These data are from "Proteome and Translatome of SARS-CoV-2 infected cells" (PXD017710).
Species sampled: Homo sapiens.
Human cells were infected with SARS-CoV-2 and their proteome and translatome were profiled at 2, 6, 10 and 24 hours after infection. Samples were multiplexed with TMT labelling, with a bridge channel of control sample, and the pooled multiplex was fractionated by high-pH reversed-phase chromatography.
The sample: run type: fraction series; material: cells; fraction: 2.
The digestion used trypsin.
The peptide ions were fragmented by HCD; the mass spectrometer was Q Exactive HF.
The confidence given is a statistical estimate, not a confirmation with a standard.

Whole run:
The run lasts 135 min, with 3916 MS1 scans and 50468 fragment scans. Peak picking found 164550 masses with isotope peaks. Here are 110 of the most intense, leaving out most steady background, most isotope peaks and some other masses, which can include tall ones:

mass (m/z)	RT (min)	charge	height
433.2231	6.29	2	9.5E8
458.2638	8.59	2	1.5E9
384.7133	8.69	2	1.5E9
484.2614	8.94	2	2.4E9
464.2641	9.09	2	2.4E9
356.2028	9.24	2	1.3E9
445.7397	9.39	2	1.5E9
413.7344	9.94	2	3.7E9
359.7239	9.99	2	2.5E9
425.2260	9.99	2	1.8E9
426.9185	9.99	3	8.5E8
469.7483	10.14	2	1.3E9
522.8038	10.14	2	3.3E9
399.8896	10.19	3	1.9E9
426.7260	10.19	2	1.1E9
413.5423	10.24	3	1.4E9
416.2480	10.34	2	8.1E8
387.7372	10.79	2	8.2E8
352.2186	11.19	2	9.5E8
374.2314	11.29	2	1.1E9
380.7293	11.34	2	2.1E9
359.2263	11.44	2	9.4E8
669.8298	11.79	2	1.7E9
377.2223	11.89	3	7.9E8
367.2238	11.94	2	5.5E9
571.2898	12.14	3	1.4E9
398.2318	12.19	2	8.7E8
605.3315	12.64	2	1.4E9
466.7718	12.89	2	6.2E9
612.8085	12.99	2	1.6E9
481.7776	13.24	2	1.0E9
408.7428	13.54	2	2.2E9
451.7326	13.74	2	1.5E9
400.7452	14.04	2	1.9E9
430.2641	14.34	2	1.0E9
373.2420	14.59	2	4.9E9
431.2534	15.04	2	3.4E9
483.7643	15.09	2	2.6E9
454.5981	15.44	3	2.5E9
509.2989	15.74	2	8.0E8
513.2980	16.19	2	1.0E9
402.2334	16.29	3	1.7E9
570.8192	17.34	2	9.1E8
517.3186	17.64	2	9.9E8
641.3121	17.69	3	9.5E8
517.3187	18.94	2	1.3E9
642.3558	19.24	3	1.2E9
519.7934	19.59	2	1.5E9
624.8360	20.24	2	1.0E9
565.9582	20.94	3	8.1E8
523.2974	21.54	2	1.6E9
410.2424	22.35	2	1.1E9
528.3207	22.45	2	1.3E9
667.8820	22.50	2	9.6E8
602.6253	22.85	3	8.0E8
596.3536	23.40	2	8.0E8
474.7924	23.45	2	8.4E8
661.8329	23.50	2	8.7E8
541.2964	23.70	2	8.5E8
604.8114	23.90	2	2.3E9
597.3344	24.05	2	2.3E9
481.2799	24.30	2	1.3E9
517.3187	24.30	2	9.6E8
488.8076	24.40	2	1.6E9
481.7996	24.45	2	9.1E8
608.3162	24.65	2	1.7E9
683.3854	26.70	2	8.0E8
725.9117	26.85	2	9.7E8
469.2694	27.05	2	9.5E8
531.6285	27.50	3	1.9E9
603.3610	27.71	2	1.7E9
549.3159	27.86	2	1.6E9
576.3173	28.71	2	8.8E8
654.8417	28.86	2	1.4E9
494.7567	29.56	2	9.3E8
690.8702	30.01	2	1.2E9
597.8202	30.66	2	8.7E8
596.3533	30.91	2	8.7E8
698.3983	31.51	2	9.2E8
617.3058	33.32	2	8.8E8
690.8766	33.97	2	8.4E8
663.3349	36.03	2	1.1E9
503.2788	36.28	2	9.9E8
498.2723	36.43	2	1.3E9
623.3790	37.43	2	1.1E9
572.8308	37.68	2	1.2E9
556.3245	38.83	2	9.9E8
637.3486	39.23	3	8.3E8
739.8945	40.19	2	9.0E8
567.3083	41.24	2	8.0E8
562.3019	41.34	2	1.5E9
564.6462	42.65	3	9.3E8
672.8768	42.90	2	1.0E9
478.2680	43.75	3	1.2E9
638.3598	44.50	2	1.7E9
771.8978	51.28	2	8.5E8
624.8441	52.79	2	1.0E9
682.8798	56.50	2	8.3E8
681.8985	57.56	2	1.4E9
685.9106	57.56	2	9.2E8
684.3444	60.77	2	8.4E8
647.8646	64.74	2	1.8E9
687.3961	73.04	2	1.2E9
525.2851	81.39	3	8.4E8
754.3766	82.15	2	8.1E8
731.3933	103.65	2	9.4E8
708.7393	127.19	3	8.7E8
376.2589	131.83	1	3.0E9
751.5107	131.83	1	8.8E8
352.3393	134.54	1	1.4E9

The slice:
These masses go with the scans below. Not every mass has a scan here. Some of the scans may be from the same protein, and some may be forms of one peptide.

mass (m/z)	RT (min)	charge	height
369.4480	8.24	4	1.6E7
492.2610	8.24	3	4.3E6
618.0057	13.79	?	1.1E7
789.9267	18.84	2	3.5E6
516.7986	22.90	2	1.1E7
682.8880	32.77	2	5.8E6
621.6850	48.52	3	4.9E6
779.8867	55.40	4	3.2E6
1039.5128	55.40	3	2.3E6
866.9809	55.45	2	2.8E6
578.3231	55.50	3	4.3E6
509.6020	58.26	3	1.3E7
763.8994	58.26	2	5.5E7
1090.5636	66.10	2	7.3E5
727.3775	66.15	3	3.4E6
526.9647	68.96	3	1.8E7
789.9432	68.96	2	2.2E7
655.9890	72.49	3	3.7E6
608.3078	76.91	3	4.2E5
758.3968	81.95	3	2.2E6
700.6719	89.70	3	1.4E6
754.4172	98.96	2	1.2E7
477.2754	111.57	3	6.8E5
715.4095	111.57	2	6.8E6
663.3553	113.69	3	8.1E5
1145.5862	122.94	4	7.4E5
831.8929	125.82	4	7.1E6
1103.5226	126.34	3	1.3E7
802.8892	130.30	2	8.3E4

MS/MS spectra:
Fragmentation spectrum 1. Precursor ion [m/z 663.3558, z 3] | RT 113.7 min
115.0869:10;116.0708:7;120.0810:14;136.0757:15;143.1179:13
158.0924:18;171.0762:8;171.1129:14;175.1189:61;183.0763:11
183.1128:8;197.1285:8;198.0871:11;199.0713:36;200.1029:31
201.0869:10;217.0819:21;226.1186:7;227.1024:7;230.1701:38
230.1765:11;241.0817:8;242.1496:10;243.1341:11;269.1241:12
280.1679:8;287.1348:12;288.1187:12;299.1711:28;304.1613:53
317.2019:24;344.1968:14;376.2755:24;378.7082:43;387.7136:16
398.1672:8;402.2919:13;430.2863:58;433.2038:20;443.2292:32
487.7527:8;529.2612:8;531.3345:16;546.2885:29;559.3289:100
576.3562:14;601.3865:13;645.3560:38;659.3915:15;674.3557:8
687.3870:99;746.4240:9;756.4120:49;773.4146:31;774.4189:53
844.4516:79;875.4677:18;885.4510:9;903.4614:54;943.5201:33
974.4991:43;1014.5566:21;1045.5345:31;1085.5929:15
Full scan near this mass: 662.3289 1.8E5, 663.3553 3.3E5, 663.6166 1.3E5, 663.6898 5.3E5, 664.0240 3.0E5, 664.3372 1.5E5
Peak annotations:
ion	m/z
internal-AV-CO	143.1179
y1-NH3	158.0924
internal-AV	171.1129
y1	175.1189
internal-EA-H2O	183.0763
internal-SE-H2O	199.0713
internal-AQ	200.1029
internal-EA	201.0869
internal-SE	217.0819
intact tag	230.1701
internal-AAV	242.1496
internal-LE	243.1341
y2-NH3	287.1348
internal-SEA	288.1187
internal-VAQ	299.1711
y2	304.1613
b1	317.2019
a2	402.2919
b2	430.2863
y3	433.2038
y4-NH3	529.2612
a3	531.3345
y4	546.2885
b3	559.3289
y5	645.3560
a4	659.3915
b4	687.3870
a5	746.4240
b5-H2O	756.4120
y6	773.4146
b5	774.4189
y7	844.4516
a6	875.4677
b6-H2O	885.4510
b6	903.4614
y8	943.5201
b7	974.4991
y9	1014.5566
b8	1045.5345
y10	1085.5929
Shortlist:
- (+229.16)-SLEQSEAAVAQVLEER 99%

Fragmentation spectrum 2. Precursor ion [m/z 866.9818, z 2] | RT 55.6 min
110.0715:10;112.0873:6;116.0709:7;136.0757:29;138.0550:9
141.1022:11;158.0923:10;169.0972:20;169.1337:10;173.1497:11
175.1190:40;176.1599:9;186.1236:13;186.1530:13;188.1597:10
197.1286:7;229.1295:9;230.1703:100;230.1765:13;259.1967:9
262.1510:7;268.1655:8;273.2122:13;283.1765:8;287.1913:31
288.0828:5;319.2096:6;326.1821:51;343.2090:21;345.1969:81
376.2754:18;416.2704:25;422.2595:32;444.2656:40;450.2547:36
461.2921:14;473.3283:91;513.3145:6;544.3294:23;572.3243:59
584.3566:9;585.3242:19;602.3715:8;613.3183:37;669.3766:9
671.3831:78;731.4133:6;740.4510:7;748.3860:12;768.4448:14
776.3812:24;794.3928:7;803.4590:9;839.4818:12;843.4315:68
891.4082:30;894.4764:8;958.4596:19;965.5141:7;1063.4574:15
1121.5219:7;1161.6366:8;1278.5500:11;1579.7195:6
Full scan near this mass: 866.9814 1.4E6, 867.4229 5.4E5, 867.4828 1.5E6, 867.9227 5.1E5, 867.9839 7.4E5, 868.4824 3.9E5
Peak annotations:
ion	m/z
Y immonium	136.0757
intact tag	230.1703
internal-PVA	268.1655
b1	345.1969
y1	376.2754
a2	416.2704
b2	444.2656
y2	473.3283
a3	544.3294
b3	572.3243
y3-H2O	584.3566
y3	602.3715
b4	669.3766
y4	731.4133
a5	740.4510
b5	768.4448
b6	839.4818
y5	894.4764
y6	965.5141
y8	1161.6366
Shortlist:
- (+229.16)-DVQPVAYEEPK(+229.16) 99%

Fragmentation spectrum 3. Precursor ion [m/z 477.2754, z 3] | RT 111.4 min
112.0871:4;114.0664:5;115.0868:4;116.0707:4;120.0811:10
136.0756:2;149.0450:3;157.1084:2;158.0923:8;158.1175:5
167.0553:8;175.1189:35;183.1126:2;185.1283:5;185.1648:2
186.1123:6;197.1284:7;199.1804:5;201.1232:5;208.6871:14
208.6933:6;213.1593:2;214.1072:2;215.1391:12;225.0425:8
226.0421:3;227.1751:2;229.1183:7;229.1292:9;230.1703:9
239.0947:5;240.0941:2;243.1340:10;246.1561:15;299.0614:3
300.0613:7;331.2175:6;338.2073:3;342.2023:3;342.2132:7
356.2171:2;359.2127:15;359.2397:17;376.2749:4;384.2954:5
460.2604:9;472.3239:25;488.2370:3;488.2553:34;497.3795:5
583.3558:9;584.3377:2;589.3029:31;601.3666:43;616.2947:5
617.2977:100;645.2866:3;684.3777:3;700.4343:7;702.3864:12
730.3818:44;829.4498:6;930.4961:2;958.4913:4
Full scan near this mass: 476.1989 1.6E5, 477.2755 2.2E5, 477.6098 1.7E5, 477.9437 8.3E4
Peak annotations:
ion	m/z
R-NH3 immonium	112.0871
y1-H2O	157.1084
y1-NH3	158.0923
y1	175.1189
internal-LA	185.1283
internal-LV-CO	185.1648
internal-LL-CO	199.1804
internal-VE-CO	201.1232
internal-LV	213.1593
internal-EL-CO	215.1391
internal-LL	227.1751
internal-VE	229.1183
y2-NH3	229.1292
intact tag	230.1703
internal-EL	243.1340
y2	246.1561
a1	331.2175
internal-ELL-H2O	338.2073
internal-ELV	342.2023
y3-NH3	342.2132
internal-ELL	356.2171
b1	359.2127
y3	359.2397
a2	460.2604
y4	472.3239
b2	488.2553
y5-H2O	583.3558
y5-NH3	584.3377
a3	589.3029
y5	601.3666
b3	617.2977
y6	700.4343
a4	702.3864
b4	730.3818
b5	829.4498
a6	930.4961
b6	958.4913
Shortlist:
- (+229.16)-EEELVELLAR 99%

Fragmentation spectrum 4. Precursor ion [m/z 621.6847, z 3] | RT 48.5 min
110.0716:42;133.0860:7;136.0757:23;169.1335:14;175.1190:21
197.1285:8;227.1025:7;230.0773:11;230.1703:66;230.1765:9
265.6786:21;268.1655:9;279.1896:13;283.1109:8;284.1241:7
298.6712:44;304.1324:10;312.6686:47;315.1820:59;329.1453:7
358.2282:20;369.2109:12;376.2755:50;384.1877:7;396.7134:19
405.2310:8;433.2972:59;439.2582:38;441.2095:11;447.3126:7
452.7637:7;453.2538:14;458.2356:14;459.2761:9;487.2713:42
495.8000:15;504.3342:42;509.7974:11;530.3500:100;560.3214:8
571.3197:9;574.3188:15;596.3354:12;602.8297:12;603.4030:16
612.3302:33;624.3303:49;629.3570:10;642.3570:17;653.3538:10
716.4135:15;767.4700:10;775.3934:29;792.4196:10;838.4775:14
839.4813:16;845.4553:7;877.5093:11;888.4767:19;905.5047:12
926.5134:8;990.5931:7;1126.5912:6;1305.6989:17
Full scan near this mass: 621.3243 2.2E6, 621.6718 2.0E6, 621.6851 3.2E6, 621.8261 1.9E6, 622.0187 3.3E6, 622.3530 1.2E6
Peak annotations:
ion	m/z
Y immonium	136.0757
internal-EP	227.1025
intact tag	230.1703
y3²⁺	265.6786
internal-GEP	284.1241
b3²⁺	315.1820
b1	358.2282
y1	376.2755
b4²⁺	396.7134
y2	433.2972
b5²⁺	453.2538
b6²⁺	509.7974
y3	530.3500
b7²⁺	574.3188
b8²⁺	602.8297
b3-NH3	612.3302
b3	629.3570
y5	716.4135
b4-NH3	775.3934
b4	792.4196
y6	845.4553
a5	877.5093
b5-NH3	888.4767
b5	905.5047
Shortlist:
- (+229.16)-QRDYILEGEPGK(+229.16) 99%

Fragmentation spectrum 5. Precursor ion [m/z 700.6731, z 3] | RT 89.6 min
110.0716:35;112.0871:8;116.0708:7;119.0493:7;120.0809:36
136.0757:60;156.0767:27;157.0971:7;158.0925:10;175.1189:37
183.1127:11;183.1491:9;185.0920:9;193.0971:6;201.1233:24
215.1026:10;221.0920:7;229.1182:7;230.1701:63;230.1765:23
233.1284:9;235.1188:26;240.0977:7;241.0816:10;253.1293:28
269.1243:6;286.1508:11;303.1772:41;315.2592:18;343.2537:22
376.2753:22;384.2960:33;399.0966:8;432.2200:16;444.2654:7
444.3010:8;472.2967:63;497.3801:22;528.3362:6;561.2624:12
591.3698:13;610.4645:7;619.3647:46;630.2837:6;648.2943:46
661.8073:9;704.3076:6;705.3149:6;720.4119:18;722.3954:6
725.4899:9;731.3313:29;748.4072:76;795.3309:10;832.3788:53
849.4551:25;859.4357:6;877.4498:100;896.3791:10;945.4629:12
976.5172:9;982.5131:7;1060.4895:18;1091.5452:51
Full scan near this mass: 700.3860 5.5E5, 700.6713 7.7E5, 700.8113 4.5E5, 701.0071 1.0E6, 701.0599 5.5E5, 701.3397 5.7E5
Peak annotations:
ion	m/z
R-NH3 immonium	112.0871
F immonium	120.0809
y1-NH3	158.0925
y1	175.1189
internal-EV-CO	201.1233
internal-VD	215.1026
internal-EV	229.1182
intact tag	230.1701
y2-NH3	286.1508
y2	303.1772
a1	315.2592
b1	343.2537
y3	432.2200
a2	444.3010
b2	472.2967
y4	561.2624
a3	591.3698
b3	619.3647
y5-H2O	630.2837
y5	648.2943
a4	720.4119
y6-CH4SO	731.3313
b4	748.4072
y6	795.3309
y7-CH4SO	832.3788
a5	849.4551
b5-H2O	859.4357
b5	877.4498
y7	896.3791
y8-CH4SO	945.4629
b6	976.5172
y9-CH4SO	1060.4895
b7	1091.5452
Shortlist:
- (+229.16)-IEFEEVDITM(+15.99)SEEQR 99%

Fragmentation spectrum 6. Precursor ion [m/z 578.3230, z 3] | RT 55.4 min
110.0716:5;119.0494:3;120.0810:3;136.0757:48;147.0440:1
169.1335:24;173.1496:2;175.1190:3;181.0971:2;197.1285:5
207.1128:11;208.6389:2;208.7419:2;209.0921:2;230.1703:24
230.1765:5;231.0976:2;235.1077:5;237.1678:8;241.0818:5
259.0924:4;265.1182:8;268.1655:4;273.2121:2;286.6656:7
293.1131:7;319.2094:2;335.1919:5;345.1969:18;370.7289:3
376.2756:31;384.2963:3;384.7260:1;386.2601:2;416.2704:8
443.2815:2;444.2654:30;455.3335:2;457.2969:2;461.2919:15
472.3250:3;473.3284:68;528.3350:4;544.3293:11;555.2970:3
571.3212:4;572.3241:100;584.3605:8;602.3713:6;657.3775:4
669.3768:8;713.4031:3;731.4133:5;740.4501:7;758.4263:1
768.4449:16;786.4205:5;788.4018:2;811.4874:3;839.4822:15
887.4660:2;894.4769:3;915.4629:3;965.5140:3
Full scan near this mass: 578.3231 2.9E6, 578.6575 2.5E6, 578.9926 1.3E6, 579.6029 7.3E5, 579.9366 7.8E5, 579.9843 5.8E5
Same neutral mass as scan 2, in a different charge state and at about the same time. The peaks in common include scan 2's b5, b6, y1, y2, y3, y4, y5 and y6.
Peak annotations:
ion	m/z
Y immonium	136.0757
internal-PV-CO	169.1335
internal-PV	197.1285
internal-AY-CO	207.1128
intact tag	230.1703
internal-EE-CO	231.0976
internal-AY	235.1077
y2²⁺	237.1678
internal-EE-H2O	241.0818
internal-EE	259.0924
internal-YE-CO	265.1182
internal-PVA	268.1655
internal-YE	293.1131
b1	345.1969
y1	376.2756
a2	416.2704
b2	444.2654
y2	473.3284
a3	544.3293
b3-NH3	555.2970
b3	572.3241
y3-H2O	584.3605
y3	602.3713
b4	669.3768
y4-H2O	713.4031
y4	731.4133
a5	740.4501
b5	768.4449
a6	811.4874
b6	839.4822
y5	894.4769
y6	965.5140
Shortlist:
- (+229.16)-DVQPVAYEEPK(+229.16) 99%

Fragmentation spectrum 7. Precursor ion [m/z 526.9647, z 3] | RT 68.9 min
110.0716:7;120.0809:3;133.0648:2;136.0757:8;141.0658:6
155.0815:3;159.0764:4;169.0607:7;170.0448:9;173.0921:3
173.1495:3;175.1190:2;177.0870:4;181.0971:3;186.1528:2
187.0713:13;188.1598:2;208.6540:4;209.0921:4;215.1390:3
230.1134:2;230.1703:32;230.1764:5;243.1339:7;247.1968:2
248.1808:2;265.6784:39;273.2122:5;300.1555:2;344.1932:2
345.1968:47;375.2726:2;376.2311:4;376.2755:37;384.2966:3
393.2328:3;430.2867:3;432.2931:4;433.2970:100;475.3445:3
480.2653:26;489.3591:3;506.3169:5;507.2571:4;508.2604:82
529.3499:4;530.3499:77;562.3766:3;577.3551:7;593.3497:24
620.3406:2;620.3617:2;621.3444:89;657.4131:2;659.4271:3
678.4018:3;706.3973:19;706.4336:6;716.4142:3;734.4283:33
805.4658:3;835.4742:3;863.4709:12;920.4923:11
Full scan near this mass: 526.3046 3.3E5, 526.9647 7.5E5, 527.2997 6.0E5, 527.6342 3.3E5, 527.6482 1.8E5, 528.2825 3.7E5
Relative to scan 4, this peptide measures about 284.16 Da lighter. Shared peaks include scan 4's y1, y2, y3, y3²⁺ and y5. Moved by the same mass: that scan's b3 to 345.1968 (b1 here), b4 to 508.2604 (b2 here), b5 to 621.3444 (b3 here).
Peak annotations:
ion	m/z
Y immonium	136.0757
internal-PG	155.0815
internal-EG-CO	159.0764
internal-EG-H2O	169.0607
internal-EG	187.0713
internal-LE-CO	215.1390
intact tag	230.1703
internal-LE	243.1339
y3²⁺	265.6784
internal-LEG	300.1555
b1	345.1968
y1	376.2755
y2	433.2970
a2	480.2653
b2	508.2604
y3	530.3499
a3	593.3497
b3	621.3444
a4	706.4336
y5	716.4142
b4	734.4283
a5	835.4742
b5	863.4709
b6	920.4923
Shortlist:
- (+229.16)-DYILEGEPGK(+229.16) 99%

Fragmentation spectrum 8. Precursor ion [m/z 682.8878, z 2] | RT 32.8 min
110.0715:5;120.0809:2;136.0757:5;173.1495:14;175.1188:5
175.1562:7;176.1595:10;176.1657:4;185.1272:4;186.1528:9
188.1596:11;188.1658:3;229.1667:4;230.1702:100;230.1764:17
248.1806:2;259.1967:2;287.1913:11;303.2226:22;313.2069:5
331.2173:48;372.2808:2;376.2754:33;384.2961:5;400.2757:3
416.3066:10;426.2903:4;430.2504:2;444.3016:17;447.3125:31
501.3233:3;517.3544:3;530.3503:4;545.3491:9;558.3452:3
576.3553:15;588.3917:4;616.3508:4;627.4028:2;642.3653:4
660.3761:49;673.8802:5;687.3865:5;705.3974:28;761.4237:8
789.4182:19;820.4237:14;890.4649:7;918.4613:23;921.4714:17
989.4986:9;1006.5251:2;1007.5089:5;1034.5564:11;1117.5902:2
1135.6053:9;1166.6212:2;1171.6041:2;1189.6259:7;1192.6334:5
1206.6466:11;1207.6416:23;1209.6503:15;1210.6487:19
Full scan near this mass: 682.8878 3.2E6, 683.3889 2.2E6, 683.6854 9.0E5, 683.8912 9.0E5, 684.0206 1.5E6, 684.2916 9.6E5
Peak annotations:
ion	m/z
intact tag	230.1702
a1	303.2226
b1	331.2173
y1	376.2754
a2	416.3066
b2-H2O	426.2903
b2	444.3016
y2	447.3125
a3	517.3544
b3	545.3491
y3-H2O	558.3452
y3	576.3553
b4-H2O	642.3653
b4	660.3761
precursor-H2O²⁺	673.8802
y4-H2O	687.3865
y4	705.3974
a5	761.4237
b5	789.4182
y5	820.4237
a6	890.4649
b6	918.4613
y6	921.4714
b7	989.4986
y7	1034.5564
Shortlist:
- (+229.16)-TLTDEEAK(+229.16) 99%

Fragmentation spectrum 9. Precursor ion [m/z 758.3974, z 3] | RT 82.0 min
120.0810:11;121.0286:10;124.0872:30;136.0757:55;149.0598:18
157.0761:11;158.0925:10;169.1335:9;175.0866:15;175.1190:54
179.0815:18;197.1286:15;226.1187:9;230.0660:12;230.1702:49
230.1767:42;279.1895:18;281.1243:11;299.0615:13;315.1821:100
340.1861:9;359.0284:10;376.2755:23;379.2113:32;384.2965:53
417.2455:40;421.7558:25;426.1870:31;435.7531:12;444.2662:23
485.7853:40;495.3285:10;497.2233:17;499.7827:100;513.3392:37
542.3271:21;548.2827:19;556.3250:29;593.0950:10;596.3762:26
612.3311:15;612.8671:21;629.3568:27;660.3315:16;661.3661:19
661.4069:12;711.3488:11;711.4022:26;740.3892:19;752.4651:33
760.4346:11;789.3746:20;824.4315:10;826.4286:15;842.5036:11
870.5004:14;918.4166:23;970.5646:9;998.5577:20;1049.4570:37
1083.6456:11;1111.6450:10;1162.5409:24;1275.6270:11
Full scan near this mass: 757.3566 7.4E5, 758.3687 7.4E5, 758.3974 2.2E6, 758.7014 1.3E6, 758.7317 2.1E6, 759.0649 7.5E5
Peak annotations:
ion	m/z
y1-NH3	158.0925
y1	175.1190
intact tag	230.1702
b3²⁺	315.1821
b4²⁺	379.2113
y3	417.2455
b5²⁺	435.7531
b6²⁺	499.7827
b7²⁺	556.3250
b3-NH3	612.3311
b8²⁺	612.8671
b3	629.3568
y5	660.3315
b4-NH3	740.3892
y6	789.3746
a5	842.5036
b5	870.5004
y7	918.4166
a6	970.5646
b6	998.5577
y8	1049.4570
a7	1083.6456
b7	1111.6450
y9	1162.5409
y10	1275.6270
Shortlist:
- (+229.16)-RQDQLQLLMEEQDLER 99%

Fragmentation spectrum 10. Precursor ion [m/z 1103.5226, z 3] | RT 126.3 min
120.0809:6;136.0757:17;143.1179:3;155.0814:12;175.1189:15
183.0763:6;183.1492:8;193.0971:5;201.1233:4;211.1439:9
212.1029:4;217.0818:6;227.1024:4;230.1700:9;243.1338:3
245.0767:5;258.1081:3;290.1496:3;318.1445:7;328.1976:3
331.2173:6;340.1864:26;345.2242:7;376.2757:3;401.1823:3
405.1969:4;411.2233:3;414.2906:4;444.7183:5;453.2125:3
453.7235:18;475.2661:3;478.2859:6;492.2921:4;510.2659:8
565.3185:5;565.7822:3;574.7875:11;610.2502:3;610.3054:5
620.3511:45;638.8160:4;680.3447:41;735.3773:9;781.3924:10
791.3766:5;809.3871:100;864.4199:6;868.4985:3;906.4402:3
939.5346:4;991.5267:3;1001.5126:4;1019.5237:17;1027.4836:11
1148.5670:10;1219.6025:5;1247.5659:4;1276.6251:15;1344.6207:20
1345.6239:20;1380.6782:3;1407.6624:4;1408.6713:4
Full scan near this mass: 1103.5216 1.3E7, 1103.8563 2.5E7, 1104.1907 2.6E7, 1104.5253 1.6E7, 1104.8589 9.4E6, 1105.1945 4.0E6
Peak annotations:
ion	m/z
F immonium	120.0809
Y immonium	136.0757
internal-PG	155.0814
y1	175.1189
internal-PL-CO	183.1492
internal-VT	201.1233
internal-PL	211.1439
internal-TD	217.0818
internal-EP	227.1024
intact tag	230.1700
internal-LE	243.1338
internal-DE	245.0767
internal-EAG	258.1081
internal-PGY	318.1445
y3-NH3	328.1976
b1	331.2173
internal-EPL	340.1864
y3	345.2242
internal-PLEA	411.2233
y4-NH3	475.2661
b2	478.2859
y4	492.2921
b3	565.3185
internal-PGYYE	610.2502
y6	620.3511
b4	680.3447
y7	735.3773
a5	781.3924
b5-H2O	791.3766
b5	809.3871
y8	864.4199
b6	906.4402
a7	991.5267
b7-H2O	1001.5126
b7	1019.5237
y9	1027.4836
b8	1148.5670
b9	1219.6025
y11	1247.5659
b10	1276.6251
y12	1344.6207
y12 isotope	1345.6239
b11	1407.6624
b11 isotope	1408.6713
Shortlist:
- (+229.16)-TFSDEPLEAGMIVTDEPGYYEDGAFGIR 99%

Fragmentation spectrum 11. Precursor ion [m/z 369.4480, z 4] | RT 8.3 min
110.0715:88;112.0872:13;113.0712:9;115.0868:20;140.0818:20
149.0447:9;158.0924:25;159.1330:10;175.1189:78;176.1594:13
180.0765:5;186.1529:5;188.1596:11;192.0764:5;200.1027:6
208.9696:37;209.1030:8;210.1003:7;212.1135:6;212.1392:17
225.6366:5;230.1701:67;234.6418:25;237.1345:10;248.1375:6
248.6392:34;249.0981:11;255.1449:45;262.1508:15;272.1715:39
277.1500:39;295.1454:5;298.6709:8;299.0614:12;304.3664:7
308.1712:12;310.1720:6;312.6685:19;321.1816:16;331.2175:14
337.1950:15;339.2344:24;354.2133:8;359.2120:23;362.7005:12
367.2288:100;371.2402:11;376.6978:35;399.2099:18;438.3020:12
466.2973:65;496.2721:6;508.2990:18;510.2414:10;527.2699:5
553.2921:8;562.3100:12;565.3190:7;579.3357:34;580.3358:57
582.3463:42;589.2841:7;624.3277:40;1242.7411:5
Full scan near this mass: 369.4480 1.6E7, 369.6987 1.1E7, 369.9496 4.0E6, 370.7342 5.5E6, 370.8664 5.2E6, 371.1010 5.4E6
Peak annotations:
ion	m/z
H immonium	110.0715
R-NH3 immonium	112.0872
y1-NH3	158.0924
y1	175.1189
intact tag	230.1701
b2²⁺	248.6392
y2	262.1508
b3²⁺	277.1500
b4²⁺	312.6685
a1	331.2175
b1	359.2120
b5²⁺	376.6978
y3	399.2099
b2	496.2721
y4-NH3	510.2414
y4	527.2699
b3	553.2921
b4	624.3277
Shortlist:
- (+229.16)-EHGAQVPQHSR 99%

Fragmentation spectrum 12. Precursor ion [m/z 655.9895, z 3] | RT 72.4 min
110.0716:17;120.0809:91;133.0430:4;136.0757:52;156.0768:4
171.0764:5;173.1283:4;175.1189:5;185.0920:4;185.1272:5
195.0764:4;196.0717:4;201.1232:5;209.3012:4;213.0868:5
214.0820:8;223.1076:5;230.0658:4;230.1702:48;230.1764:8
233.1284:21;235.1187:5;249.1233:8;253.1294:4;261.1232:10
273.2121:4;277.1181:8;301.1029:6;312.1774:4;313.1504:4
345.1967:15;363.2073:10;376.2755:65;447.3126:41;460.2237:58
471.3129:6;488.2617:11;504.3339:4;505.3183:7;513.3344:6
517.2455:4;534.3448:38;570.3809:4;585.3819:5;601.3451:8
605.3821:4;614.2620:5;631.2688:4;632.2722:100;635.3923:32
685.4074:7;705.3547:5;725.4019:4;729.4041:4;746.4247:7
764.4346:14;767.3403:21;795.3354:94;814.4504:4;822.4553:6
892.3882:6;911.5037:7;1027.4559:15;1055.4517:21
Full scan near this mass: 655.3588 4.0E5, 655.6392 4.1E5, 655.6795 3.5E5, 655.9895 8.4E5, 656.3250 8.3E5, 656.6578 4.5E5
Peak annotations:
ion	m/z
F immonium	120.0809
Y immonium	136.0757
intact tag	230.1702
internal-YP-CO	233.1284
internal-FE-CO	249.1233
internal-YP	261.1232
internal-FE	277.1181
b1	345.1967
y1	376.2755
y2	447.3126
b2	460.2237
b3	517.2455
y3	534.3448
b4-H2O	614.2620
b4	632.2722
y4	635.3923
y5-H2O	746.4247
y5	764.4346
a5	767.3403
b5	795.3354
b6	892.3882
y6	911.5037
a7	1027.4559
b7	1055.4517
Shortlist:
- (+229.16)-DN(+0.98)GDYPYFETSAK(+229.16) 99%

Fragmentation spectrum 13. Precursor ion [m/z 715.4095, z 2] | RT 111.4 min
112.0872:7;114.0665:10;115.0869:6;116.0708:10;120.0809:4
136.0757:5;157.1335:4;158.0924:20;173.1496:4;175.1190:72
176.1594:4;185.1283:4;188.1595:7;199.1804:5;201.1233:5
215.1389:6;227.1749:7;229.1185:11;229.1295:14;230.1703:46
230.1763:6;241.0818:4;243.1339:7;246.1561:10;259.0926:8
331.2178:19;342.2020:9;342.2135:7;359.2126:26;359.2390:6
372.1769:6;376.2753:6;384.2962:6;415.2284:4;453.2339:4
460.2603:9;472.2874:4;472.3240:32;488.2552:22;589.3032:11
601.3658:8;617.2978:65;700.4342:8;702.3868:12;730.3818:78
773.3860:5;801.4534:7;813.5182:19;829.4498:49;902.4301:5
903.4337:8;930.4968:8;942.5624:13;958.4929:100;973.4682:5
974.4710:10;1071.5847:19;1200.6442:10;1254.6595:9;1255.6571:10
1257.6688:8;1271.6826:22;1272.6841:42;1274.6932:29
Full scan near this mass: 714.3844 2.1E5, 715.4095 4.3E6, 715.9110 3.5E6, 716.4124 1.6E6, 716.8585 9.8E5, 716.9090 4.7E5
The same neutral mass as scan 3, in a different charge state and at about the same time. The peaks in common include scan 3's b5, b6, y1, y2, y3, y4, y5 and y6.
Peak annotations:
ion	m/z
R-NH3 immonium	112.0872
internal-LA-CO	157.1335
y1-NH3	158.0924
y1	175.1190
internal-LA	185.1283
internal-LL-CO	199.1804
internal-VE-CO	201.1233
internal-EL-CO	215.1389
internal-LL	227.1749
internal-VE	229.1185
y2-NH3	229.1295
intact tag	230.1703
internal-EE-H2O	241.0818
internal-EL	243.1339
y2	246.1561
internal-EE	259.0926
a1	331.2178
internal-ELV	342.2020
y3-NH3	342.2135
b1	359.2126
y3	359.2390
internal-EEL	372.1769
a2	460.2603
y4	472.3240
b2	488.2552
a3	589.3032
y5	601.3658
b3	617.2978
y6	700.4342
a4	702.3868
b4	730.3818
a5	801.4534
y7	813.5182
b5	829.4498
a6	930.4968
y8	942.5624
b6	958.4929
b7	1071.5847
Shortlist:
- (+229.16)-EEELVELLAR 99%

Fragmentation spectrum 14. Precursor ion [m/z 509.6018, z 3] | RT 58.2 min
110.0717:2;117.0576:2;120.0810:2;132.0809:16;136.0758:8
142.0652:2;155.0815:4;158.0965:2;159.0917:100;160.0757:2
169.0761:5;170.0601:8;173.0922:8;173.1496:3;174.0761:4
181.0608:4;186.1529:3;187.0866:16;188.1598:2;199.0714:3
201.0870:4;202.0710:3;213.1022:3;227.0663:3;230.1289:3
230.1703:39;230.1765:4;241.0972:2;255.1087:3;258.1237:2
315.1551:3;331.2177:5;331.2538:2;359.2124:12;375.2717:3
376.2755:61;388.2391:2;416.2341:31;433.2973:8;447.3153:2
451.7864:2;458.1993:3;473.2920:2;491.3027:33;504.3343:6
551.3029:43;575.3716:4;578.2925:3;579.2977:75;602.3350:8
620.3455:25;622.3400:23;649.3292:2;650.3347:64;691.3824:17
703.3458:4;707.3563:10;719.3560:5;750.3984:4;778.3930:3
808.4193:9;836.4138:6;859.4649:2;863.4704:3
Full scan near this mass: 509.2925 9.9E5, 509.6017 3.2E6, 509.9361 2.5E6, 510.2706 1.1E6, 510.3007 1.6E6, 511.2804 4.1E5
Peak annotations:
ion	m/z
Y immonium	136.0758
W immonium	159.0917
internal-AE-CO	173.0922
internal-AE	201.0870
internal-AW-CO	230.1289
intact tag	230.1703
internal-AW	258.1237
a1	331.2177
b1	359.2124
y1	376.2755
a2	388.2391
b2	416.2341
y2-H2O	473.2920
y2	491.3027
a3	551.3029
b3	579.2977
y3-H2O	602.3350
y3	620.3455
a4	622.3400
b4	650.3347
y4	691.3824
a5	808.4193
b5	836.4138
Shortlist:
- (+229.16)-EGYAWAEDK(+229.16) 99%

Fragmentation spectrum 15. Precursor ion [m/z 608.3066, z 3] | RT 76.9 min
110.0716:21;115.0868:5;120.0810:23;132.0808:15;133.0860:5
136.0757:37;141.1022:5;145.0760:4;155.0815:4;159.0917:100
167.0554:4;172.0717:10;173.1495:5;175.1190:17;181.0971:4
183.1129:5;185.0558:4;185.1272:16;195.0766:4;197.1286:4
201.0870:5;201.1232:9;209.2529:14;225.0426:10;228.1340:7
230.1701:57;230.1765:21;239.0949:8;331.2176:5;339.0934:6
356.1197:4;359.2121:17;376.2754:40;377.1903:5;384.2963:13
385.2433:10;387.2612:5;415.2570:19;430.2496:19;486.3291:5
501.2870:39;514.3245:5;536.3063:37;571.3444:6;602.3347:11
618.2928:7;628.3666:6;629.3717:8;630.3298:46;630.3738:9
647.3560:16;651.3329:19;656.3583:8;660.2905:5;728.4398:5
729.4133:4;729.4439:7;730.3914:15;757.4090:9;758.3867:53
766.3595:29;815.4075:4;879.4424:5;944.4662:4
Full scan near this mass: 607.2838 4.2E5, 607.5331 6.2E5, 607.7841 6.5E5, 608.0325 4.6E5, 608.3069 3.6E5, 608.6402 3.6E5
Peak annotations:
ion	m/z
W immonium	159.0917
internal-AE	201.0870
intact tag	230.1701
a1	331.2176
b1	359.2121
y1	376.2754
b2	430.2496
b3	501.2870
y2	536.3063
a4	602.3347
b4	630.3298
y3	651.3329
a5	730.3914
b5	758.3867
y4	766.3595
y5	879.4424
b6	944.4662
Shortlist:
- (+229.16)-EAAEQWLDDC(+57.02)K(+229.16) 99%

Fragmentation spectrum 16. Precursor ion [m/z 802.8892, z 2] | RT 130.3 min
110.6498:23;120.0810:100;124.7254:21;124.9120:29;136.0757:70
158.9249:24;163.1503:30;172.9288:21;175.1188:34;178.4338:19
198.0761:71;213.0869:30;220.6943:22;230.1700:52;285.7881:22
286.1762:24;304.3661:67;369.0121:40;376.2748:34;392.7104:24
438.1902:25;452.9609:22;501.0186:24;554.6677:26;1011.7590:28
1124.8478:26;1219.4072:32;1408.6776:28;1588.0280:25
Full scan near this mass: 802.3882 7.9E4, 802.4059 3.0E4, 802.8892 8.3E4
Peak annotations: -
Shortlist: not identified

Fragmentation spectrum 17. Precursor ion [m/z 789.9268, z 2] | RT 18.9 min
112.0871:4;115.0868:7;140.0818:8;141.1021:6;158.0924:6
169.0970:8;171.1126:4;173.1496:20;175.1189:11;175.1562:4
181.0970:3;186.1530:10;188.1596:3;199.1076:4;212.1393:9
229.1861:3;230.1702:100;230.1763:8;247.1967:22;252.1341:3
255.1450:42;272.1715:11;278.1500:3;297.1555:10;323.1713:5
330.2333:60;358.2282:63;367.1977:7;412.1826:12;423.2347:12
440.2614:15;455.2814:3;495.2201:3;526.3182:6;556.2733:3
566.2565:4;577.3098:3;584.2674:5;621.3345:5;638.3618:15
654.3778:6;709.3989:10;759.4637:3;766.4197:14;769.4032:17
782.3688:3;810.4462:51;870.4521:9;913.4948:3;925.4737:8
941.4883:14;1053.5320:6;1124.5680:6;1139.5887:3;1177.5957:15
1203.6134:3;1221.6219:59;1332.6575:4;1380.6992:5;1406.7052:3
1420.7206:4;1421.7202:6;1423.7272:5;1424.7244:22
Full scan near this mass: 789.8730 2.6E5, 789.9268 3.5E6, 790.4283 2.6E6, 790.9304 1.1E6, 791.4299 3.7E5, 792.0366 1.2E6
Peak annotations:
ion	m/z
R-NH3 immonium	112.0871
internal-PA-CO	141.1021
y1-NH3	158.0924
internal-PA	169.0970
internal-PT-CO	171.1126
y1	175.1189
internal-PT-H2O	181.0970
internal-PT	199.1076
intact tag	230.1702
y2-NH3	255.1450
y2	272.1715
internal-PAQ	297.1555
a1	330.2333
b1	358.2282
internal-APTP	367.1977
internal-PAQD	412.1826
y4-NH3	423.2347
y4	440.2614
b2	455.2814
b3	526.3182
internal-PAQDTA	584.2674
y6-NH3	621.3345
y6	638.3618
b4	654.3778
y7	709.3989
b5	769.4032
y8	810.4462
b6	870.4521
a7	913.4948
y9	925.4737
b7	941.4883
y10	1053.5320
y11	1124.5680
b9	1139.5887
y12-H2O	1203.6134
y12	1221.6219
Shortlist:
- (+229.16)-QPAQDTAPTPAPR 99%

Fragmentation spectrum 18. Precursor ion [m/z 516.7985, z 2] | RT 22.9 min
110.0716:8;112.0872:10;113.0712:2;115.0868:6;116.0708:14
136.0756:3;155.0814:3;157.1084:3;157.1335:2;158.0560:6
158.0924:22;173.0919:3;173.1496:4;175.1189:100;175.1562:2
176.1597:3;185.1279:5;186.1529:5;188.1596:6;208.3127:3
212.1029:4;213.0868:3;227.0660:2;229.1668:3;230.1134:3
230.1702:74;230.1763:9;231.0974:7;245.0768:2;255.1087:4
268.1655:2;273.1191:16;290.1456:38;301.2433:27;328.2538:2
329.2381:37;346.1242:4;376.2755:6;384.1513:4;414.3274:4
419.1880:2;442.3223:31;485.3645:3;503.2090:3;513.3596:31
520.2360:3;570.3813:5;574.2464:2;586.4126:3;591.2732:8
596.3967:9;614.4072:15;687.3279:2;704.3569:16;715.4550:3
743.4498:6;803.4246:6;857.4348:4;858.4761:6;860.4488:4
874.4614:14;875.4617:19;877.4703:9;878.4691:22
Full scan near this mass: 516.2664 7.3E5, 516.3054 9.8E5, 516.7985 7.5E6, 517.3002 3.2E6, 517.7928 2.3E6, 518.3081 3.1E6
Peak annotations:
ion	m/z
R-NH3 immonium	112.0872
internal-AT-H2O	155.0814
y1-H2O	157.1084
internal-LA-CO	157.1335
y1-NH3	158.0924
internal-AT	173.0919
y1	175.1189
internal-LA	185.1279
internal-TE-H2O	213.0868
internal-ED-H2O	227.0660
intact tag	230.1702
internal-TE	231.0974
internal-ED	245.0768
y2-NH3	273.1191
y2	290.1456
a1	301.2433
b1	329.2381
internal-TED	346.1242
a2	414.3274
y3	419.1880
b2	442.3223
a3	485.3645
y4-NH3	503.2090
b3	513.3596
y4	520.2360
y5-NH3	574.2464
a4	586.4126
y5	591.2732
b4-H2O	596.3967
b4	614.4072
y6-NH3	687.3279
y6	704.3569
a5	715.4550
b5	743.4498
b6	858.4761
Shortlist:
- (+229.16)-VLATEDR 99%

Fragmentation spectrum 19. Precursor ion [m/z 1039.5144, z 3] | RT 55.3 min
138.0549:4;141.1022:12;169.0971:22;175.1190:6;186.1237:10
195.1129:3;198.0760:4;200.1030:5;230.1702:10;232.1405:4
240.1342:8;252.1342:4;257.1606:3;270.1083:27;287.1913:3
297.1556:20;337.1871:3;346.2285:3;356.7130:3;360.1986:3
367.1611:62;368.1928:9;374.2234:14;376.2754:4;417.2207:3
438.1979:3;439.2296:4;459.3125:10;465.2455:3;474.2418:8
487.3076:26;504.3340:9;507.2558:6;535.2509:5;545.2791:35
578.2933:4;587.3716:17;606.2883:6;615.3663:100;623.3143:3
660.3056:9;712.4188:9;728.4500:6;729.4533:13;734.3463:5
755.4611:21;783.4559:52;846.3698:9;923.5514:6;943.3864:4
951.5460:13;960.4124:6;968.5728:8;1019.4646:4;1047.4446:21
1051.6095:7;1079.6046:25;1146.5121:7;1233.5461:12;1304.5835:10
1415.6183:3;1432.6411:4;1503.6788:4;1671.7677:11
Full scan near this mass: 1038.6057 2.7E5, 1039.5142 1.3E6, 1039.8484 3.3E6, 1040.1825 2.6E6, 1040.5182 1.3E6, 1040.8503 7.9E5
Peak annotations:
ion	m/z
internal-PA-CO	141.1022
internal-PA	169.0971
y1	175.1190
internal-PP	195.1129
internal-AQ	200.1030
intact tag	230.1702
y2	232.1405
internal-APA	240.1342
internal-PPG	252.1342
internal-PGD	270.1083
b1	287.1913
internal-QPA	297.1556
internal-PAPA	337.1871
a2	346.2285
y4	360.1986
internal-PPGD	367.1611
internal-APAQ	368.1928
b2	374.2234
y5	417.2207
internal-PGDPA	438.1979
internal-PAAQA	439.2296
a3	459.3125
internal-PAPAQ	465.2455
y6	474.2418
b3	487.3076
internal-PPGDPA	535.2509
y7	545.2791
a4	587.3716
b4	615.3663
y8	660.3056
b5	712.4188
a6	755.4611
b6	783.4559
y10	846.3698
a8	923.5514
y11-NH3	943.3864
b8	951.5460
y11	960.4124
y23²⁺	1019.4646
y12	1047.4446
a9	1051.6095
b9	1079.6046
y13	1146.5121
y14	1233.5461
y15	1304.5835
y16-NH3	1415.6183
y16	1432.6411
y17	1503.6788
y19	1671.7677
Shortlist:
- (+229.16)-GSLQPAPAQPPGDPAAQASVSNGEDAGGGAGR 99%

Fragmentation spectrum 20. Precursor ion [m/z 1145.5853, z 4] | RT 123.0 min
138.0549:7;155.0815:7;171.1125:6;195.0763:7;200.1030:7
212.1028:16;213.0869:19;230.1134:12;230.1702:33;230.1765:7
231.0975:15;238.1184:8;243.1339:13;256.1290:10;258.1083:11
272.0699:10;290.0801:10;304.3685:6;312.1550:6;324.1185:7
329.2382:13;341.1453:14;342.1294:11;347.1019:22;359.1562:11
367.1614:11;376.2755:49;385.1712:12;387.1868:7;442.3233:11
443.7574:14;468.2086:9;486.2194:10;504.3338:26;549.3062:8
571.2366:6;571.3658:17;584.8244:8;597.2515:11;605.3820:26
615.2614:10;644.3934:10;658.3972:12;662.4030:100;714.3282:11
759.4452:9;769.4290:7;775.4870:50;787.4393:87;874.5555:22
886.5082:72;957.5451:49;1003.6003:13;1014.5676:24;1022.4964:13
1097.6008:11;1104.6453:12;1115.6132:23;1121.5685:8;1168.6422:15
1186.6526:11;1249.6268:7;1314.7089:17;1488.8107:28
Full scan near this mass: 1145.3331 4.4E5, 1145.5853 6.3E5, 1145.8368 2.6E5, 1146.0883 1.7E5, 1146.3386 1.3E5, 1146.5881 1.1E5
Peak annotations:
ion	m/z
internal-PG	155.0815
internal-VA	171.1125
internal-AQ	200.1030
internal-TQ-H2O	212.1028
internal-ET-H2O	213.0869
internal-TQ	230.1134
intact tag	230.1702
internal-ET	231.0975
internal-TPG-H2O	238.1184
internal-LE	243.1339
internal-TPG	256.1290
internal-QE	258.1083
internal-C(+57.02)E-H2O	272.0699
internal-C(+57.02)E	290.0801
b1	329.2382
internal-ETQ-H2O	341.1453
internal-C(+57.02)EG	347.1019
internal-ETQ	359.1562
y1	376.2755
internal-ETPG	385.1712
internal-SEVA	387.1868
b2	442.3233
internal-PGTET	486.2194
y2	504.3338
b3	571.3658
y3	605.3820
internal-PGTETE	615.2614
y4-H2O	644.3934
b4	658.3972
y4	662.4030
a5	759.4452
b5-H2O	769.4290
y5	775.4870
b5	787.4393
y6	874.5555
b6	886.5082
b7	957.5451
y7	1003.6003
b8	1014.5676
b9-H2O	1097.6008
y8	1104.6453
b9	1115.6132
b10-H2O	1168.6422
b10	1186.6526
b11	1314.7089
y12	1488.8107
Shortlist:
- (+229.16)-VLESEVAGTAQC(+57.02)EGLETQETEVGVIETPGTETEVLGTQK(+229.16) with an M+2 precursor 98%

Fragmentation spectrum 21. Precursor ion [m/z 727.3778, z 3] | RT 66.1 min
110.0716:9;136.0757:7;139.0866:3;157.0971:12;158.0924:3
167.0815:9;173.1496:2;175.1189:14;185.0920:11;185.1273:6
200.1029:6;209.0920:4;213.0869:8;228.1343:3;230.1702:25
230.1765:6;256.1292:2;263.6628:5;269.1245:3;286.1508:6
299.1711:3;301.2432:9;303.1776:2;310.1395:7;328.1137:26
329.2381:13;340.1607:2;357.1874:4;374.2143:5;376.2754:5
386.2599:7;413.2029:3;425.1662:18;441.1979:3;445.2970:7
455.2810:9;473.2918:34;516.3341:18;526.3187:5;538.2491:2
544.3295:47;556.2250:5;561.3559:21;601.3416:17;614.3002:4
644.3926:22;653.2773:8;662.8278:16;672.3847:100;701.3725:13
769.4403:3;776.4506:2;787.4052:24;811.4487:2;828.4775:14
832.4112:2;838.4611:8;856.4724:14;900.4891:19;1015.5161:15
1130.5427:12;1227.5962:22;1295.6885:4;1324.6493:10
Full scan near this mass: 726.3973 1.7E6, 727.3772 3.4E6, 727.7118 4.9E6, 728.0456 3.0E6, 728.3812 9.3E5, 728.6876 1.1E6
Peak annotations:
ion	m/z
internal-PS-CO	157.0971
y1-NH3	158.0924
internal-PS-H2O	167.0815
y1	175.1189
internal-PS	185.0920
internal-LA	185.1273
internal-AQ	200.1029
internal-PD	213.0869
internal-GGL	228.1343
intact tag	230.1702
y2-NH3	286.1508
internal-AGGL	299.1711
a1	301.2432
y2	303.1776
internal-PPD	310.1395
internal-PDD	328.1137
b1	329.2381
y3-NH3	357.1874
y3	374.2143
b2	386.2599
internal-PPDD	425.1662
internal-PDDL	441.1979
a3	445.2970
b3-H2O	455.2810
b3	473.2918
a4	516.3341
b4-H2O	526.3187
internal-PPDDL	538.2491
b4	544.3295
internal-PDDLD	556.2250
y6	601.3416
y12²⁺	614.3002
a5	644.3926
internal-PPDDLD	653.2773
y13²⁺	662.8278
b5	672.3847
b6	769.4403
y8	787.4052
a7	828.4775
b7-H2O	838.4611
b7	856.4724
y9	900.4891
y10	1015.5161
y11	1130.5427
y12	1227.5962
y13	1324.6493
Shortlist:
- (+229.16)-VGSAQPSPPDDLDAGGLAQR 99%

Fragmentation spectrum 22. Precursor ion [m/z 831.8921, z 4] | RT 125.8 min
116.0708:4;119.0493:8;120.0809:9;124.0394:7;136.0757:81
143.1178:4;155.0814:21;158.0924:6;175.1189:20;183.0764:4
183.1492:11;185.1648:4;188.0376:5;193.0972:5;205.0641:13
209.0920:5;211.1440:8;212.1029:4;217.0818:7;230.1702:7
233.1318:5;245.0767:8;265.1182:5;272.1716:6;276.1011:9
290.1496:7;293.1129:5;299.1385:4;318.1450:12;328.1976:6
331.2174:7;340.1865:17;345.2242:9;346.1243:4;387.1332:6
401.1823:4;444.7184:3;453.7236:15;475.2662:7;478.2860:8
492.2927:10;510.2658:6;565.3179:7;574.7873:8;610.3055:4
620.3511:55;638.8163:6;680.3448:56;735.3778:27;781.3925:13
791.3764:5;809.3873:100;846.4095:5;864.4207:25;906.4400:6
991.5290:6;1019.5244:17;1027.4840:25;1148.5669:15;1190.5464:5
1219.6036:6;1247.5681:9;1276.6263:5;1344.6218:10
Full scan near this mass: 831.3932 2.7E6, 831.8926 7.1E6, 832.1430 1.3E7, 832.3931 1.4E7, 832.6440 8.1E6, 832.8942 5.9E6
Against scan 10, the neutral mass is about 15.99 Da heavier. Shared peaks include scan 10's y3, y4, y6, y7, y8, y9, y11 and y12.
Peak annotations:
ion	m/z
F immonium	120.0809
Y immonium	136.0757
internal-PG	155.0814
y1-NH3	158.0924
y1	175.1189
internal-PL-CO	183.1492
internal-GM(+15.99)	205.0641
internal-PL	211.1440
internal-TD	217.0818
intact tag	230.1702
internal-DE	245.0767
internal-YE-CO	265.1182
internal-AGM(+15.99)	276.1011
internal-YE	293.1129
internal-PGY	318.1450
y3-NH3	328.1976
b1	331.2174
internal-EPL	340.1865
y3	345.2242
internal-TDE	346.1243
y4-NH3	475.2662
b2	478.2860
y4	492.2927
b3	565.3179
y6	620.3511
b4	680.3448
y7	735.3778
a5	781.3925
b5-H2O	791.3764
b5	809.3873
y8-H2O	846.4095
y8	864.4207
b6	906.4400
a7	991.5290
b7	1019.5244
y9	1027.4840
b8	1148.5669
y10	1190.5464
b9	1219.6036
y11	1247.5681
b10	1276.6263
y12	1344.6218
Shortlist:
- (+229.16)-TFSDEPLEAGM(+15.99)IVTDEPGYYEDGAFGIR 99%

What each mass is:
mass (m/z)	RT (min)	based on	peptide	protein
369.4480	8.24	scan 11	(+229.16)-EHGAQVPQHSR	MYO7B
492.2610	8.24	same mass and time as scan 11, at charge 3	(+229.16)-EHGAQVPQHSR	MYO7B
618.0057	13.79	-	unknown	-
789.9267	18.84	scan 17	(+229.16)-QPAQDTAPTPAPR	EHBP1L1
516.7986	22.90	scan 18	(+229.16)-VLATEDR	RAB9A
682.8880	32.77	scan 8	(+229.16)-TLTDEEAK(+229.16)	FRYL
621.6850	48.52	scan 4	(+229.16)-QRDYILEGEPGK(+229.16)	SRP68
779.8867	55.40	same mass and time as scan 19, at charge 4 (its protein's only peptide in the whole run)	(+229.16)-GSLQPAPAQPPGDPAAQASVSNGEDAGGGAGR	UBFD1 (rests on one peptide)
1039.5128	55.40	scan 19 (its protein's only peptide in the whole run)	(+229.16)-GSLQPAPAQPPGDPAAQASVSNGEDAGGGAGR	UBFD1 (rests on one peptide)
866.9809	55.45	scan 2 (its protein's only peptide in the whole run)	(+229.16)-DVQPVAYEEPK(+229.16)	SMAD5 (rests on one peptide)
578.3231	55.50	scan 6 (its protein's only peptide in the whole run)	(+229.16)-DVQPVAYEEPK(+229.16)	SMAD5 (rests on one peptide)
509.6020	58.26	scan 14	(+229.16)-EGYAWAEDK(+229.16)	RTCB
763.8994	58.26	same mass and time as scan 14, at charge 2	(+229.16)-EGYAWAEDK(+229.16)	RTCB
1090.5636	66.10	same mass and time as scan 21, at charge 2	(+229.16)-VGSAQPSPPDDLDAGGLAQR	EHBP1L1
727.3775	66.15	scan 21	(+229.16)-VGSAQPSPPDDLDAGGLAQR	EHBP1L1
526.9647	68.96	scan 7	(+229.16)-DYILEGEPGK(+229.16)	SRP68
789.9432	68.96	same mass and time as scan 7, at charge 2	(+229.16)-DYILEGEPGK(+229.16)	SRP68
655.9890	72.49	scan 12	(+229.16)-DN(+0.98)GDYPYFETSAK(+229.16)	RAB9A
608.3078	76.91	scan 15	(+229.16)-EAAEQWLDDC(+57.02)K(+229.16)	FRYL
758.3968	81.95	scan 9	(+229.16)-RQDQLQLLMEEQDLER	EHBP1L1
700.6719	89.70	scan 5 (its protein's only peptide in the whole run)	(+229.16)-IEFEEVDITM(+15.99)SEEQR	SH3BGRL2 (rests on one peptide)
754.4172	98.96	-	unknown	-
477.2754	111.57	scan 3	(+229.16)-EEELVELLAR	MYO7B
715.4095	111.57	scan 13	(+229.16)-EEELVELLAR	MYO7B
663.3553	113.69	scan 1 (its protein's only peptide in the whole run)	(+229.16)-SLEQSEAAVAQVLEER	LZTS3 (rests on one peptide)
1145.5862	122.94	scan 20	(+229.16)-VLESEVAGTAQC(+57.02)EGLETQETEVGVIETPGTETEVLGTQK(+229.16) with an M+2 precursor	EHBP1L1
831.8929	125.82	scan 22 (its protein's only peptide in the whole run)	(+229.16)-TFSDEPLEAGM(+15.99)IVTDEPGYYEDGAFGIR	XPNPEP1 (rests on one peptide)
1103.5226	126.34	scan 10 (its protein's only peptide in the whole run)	(+229.16)-TFSDEPLEAGMIVTDEPGYYEDGAFGIR	XPNPEP1 (rests on one peptide)
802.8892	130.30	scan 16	unknown	-

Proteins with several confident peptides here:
- Scans 3, 11 and 13: 2 peptides of Unconventional myosin-VIIb (MYO7B, Q6PIF6). These scans cover residues 1051-1061 and 1324-1333 of its 2116 residues.
- Scans 4 and 7: 2 peptides of Signal recognition particle subunit SRP68 (SRP68, Q9UHB9). These scans cover residues 361-372 of its 627 residues.
- Scans 8 and 15: 2 peptides of Protein furry homolog-like (FRYL, O94915). These scans cover residues 493-500 and 2794-2804 of its 3013 residues.
- Scans 9, 17, 20 and 21: 4 peptides of EH domain-binding protein 1-like protein 1 (EHBP1L1, Q8N3D4). These scans cover residues 293-305, 617-655, 1162-1181 and 1421-1436 of its 1523 residues.
- Scans 12 and 18: 2 peptides of Ras-related protein Rab-9A (RAB9A, P51151). These scans cover residues 144-156 and 172-178 of its 201 residues.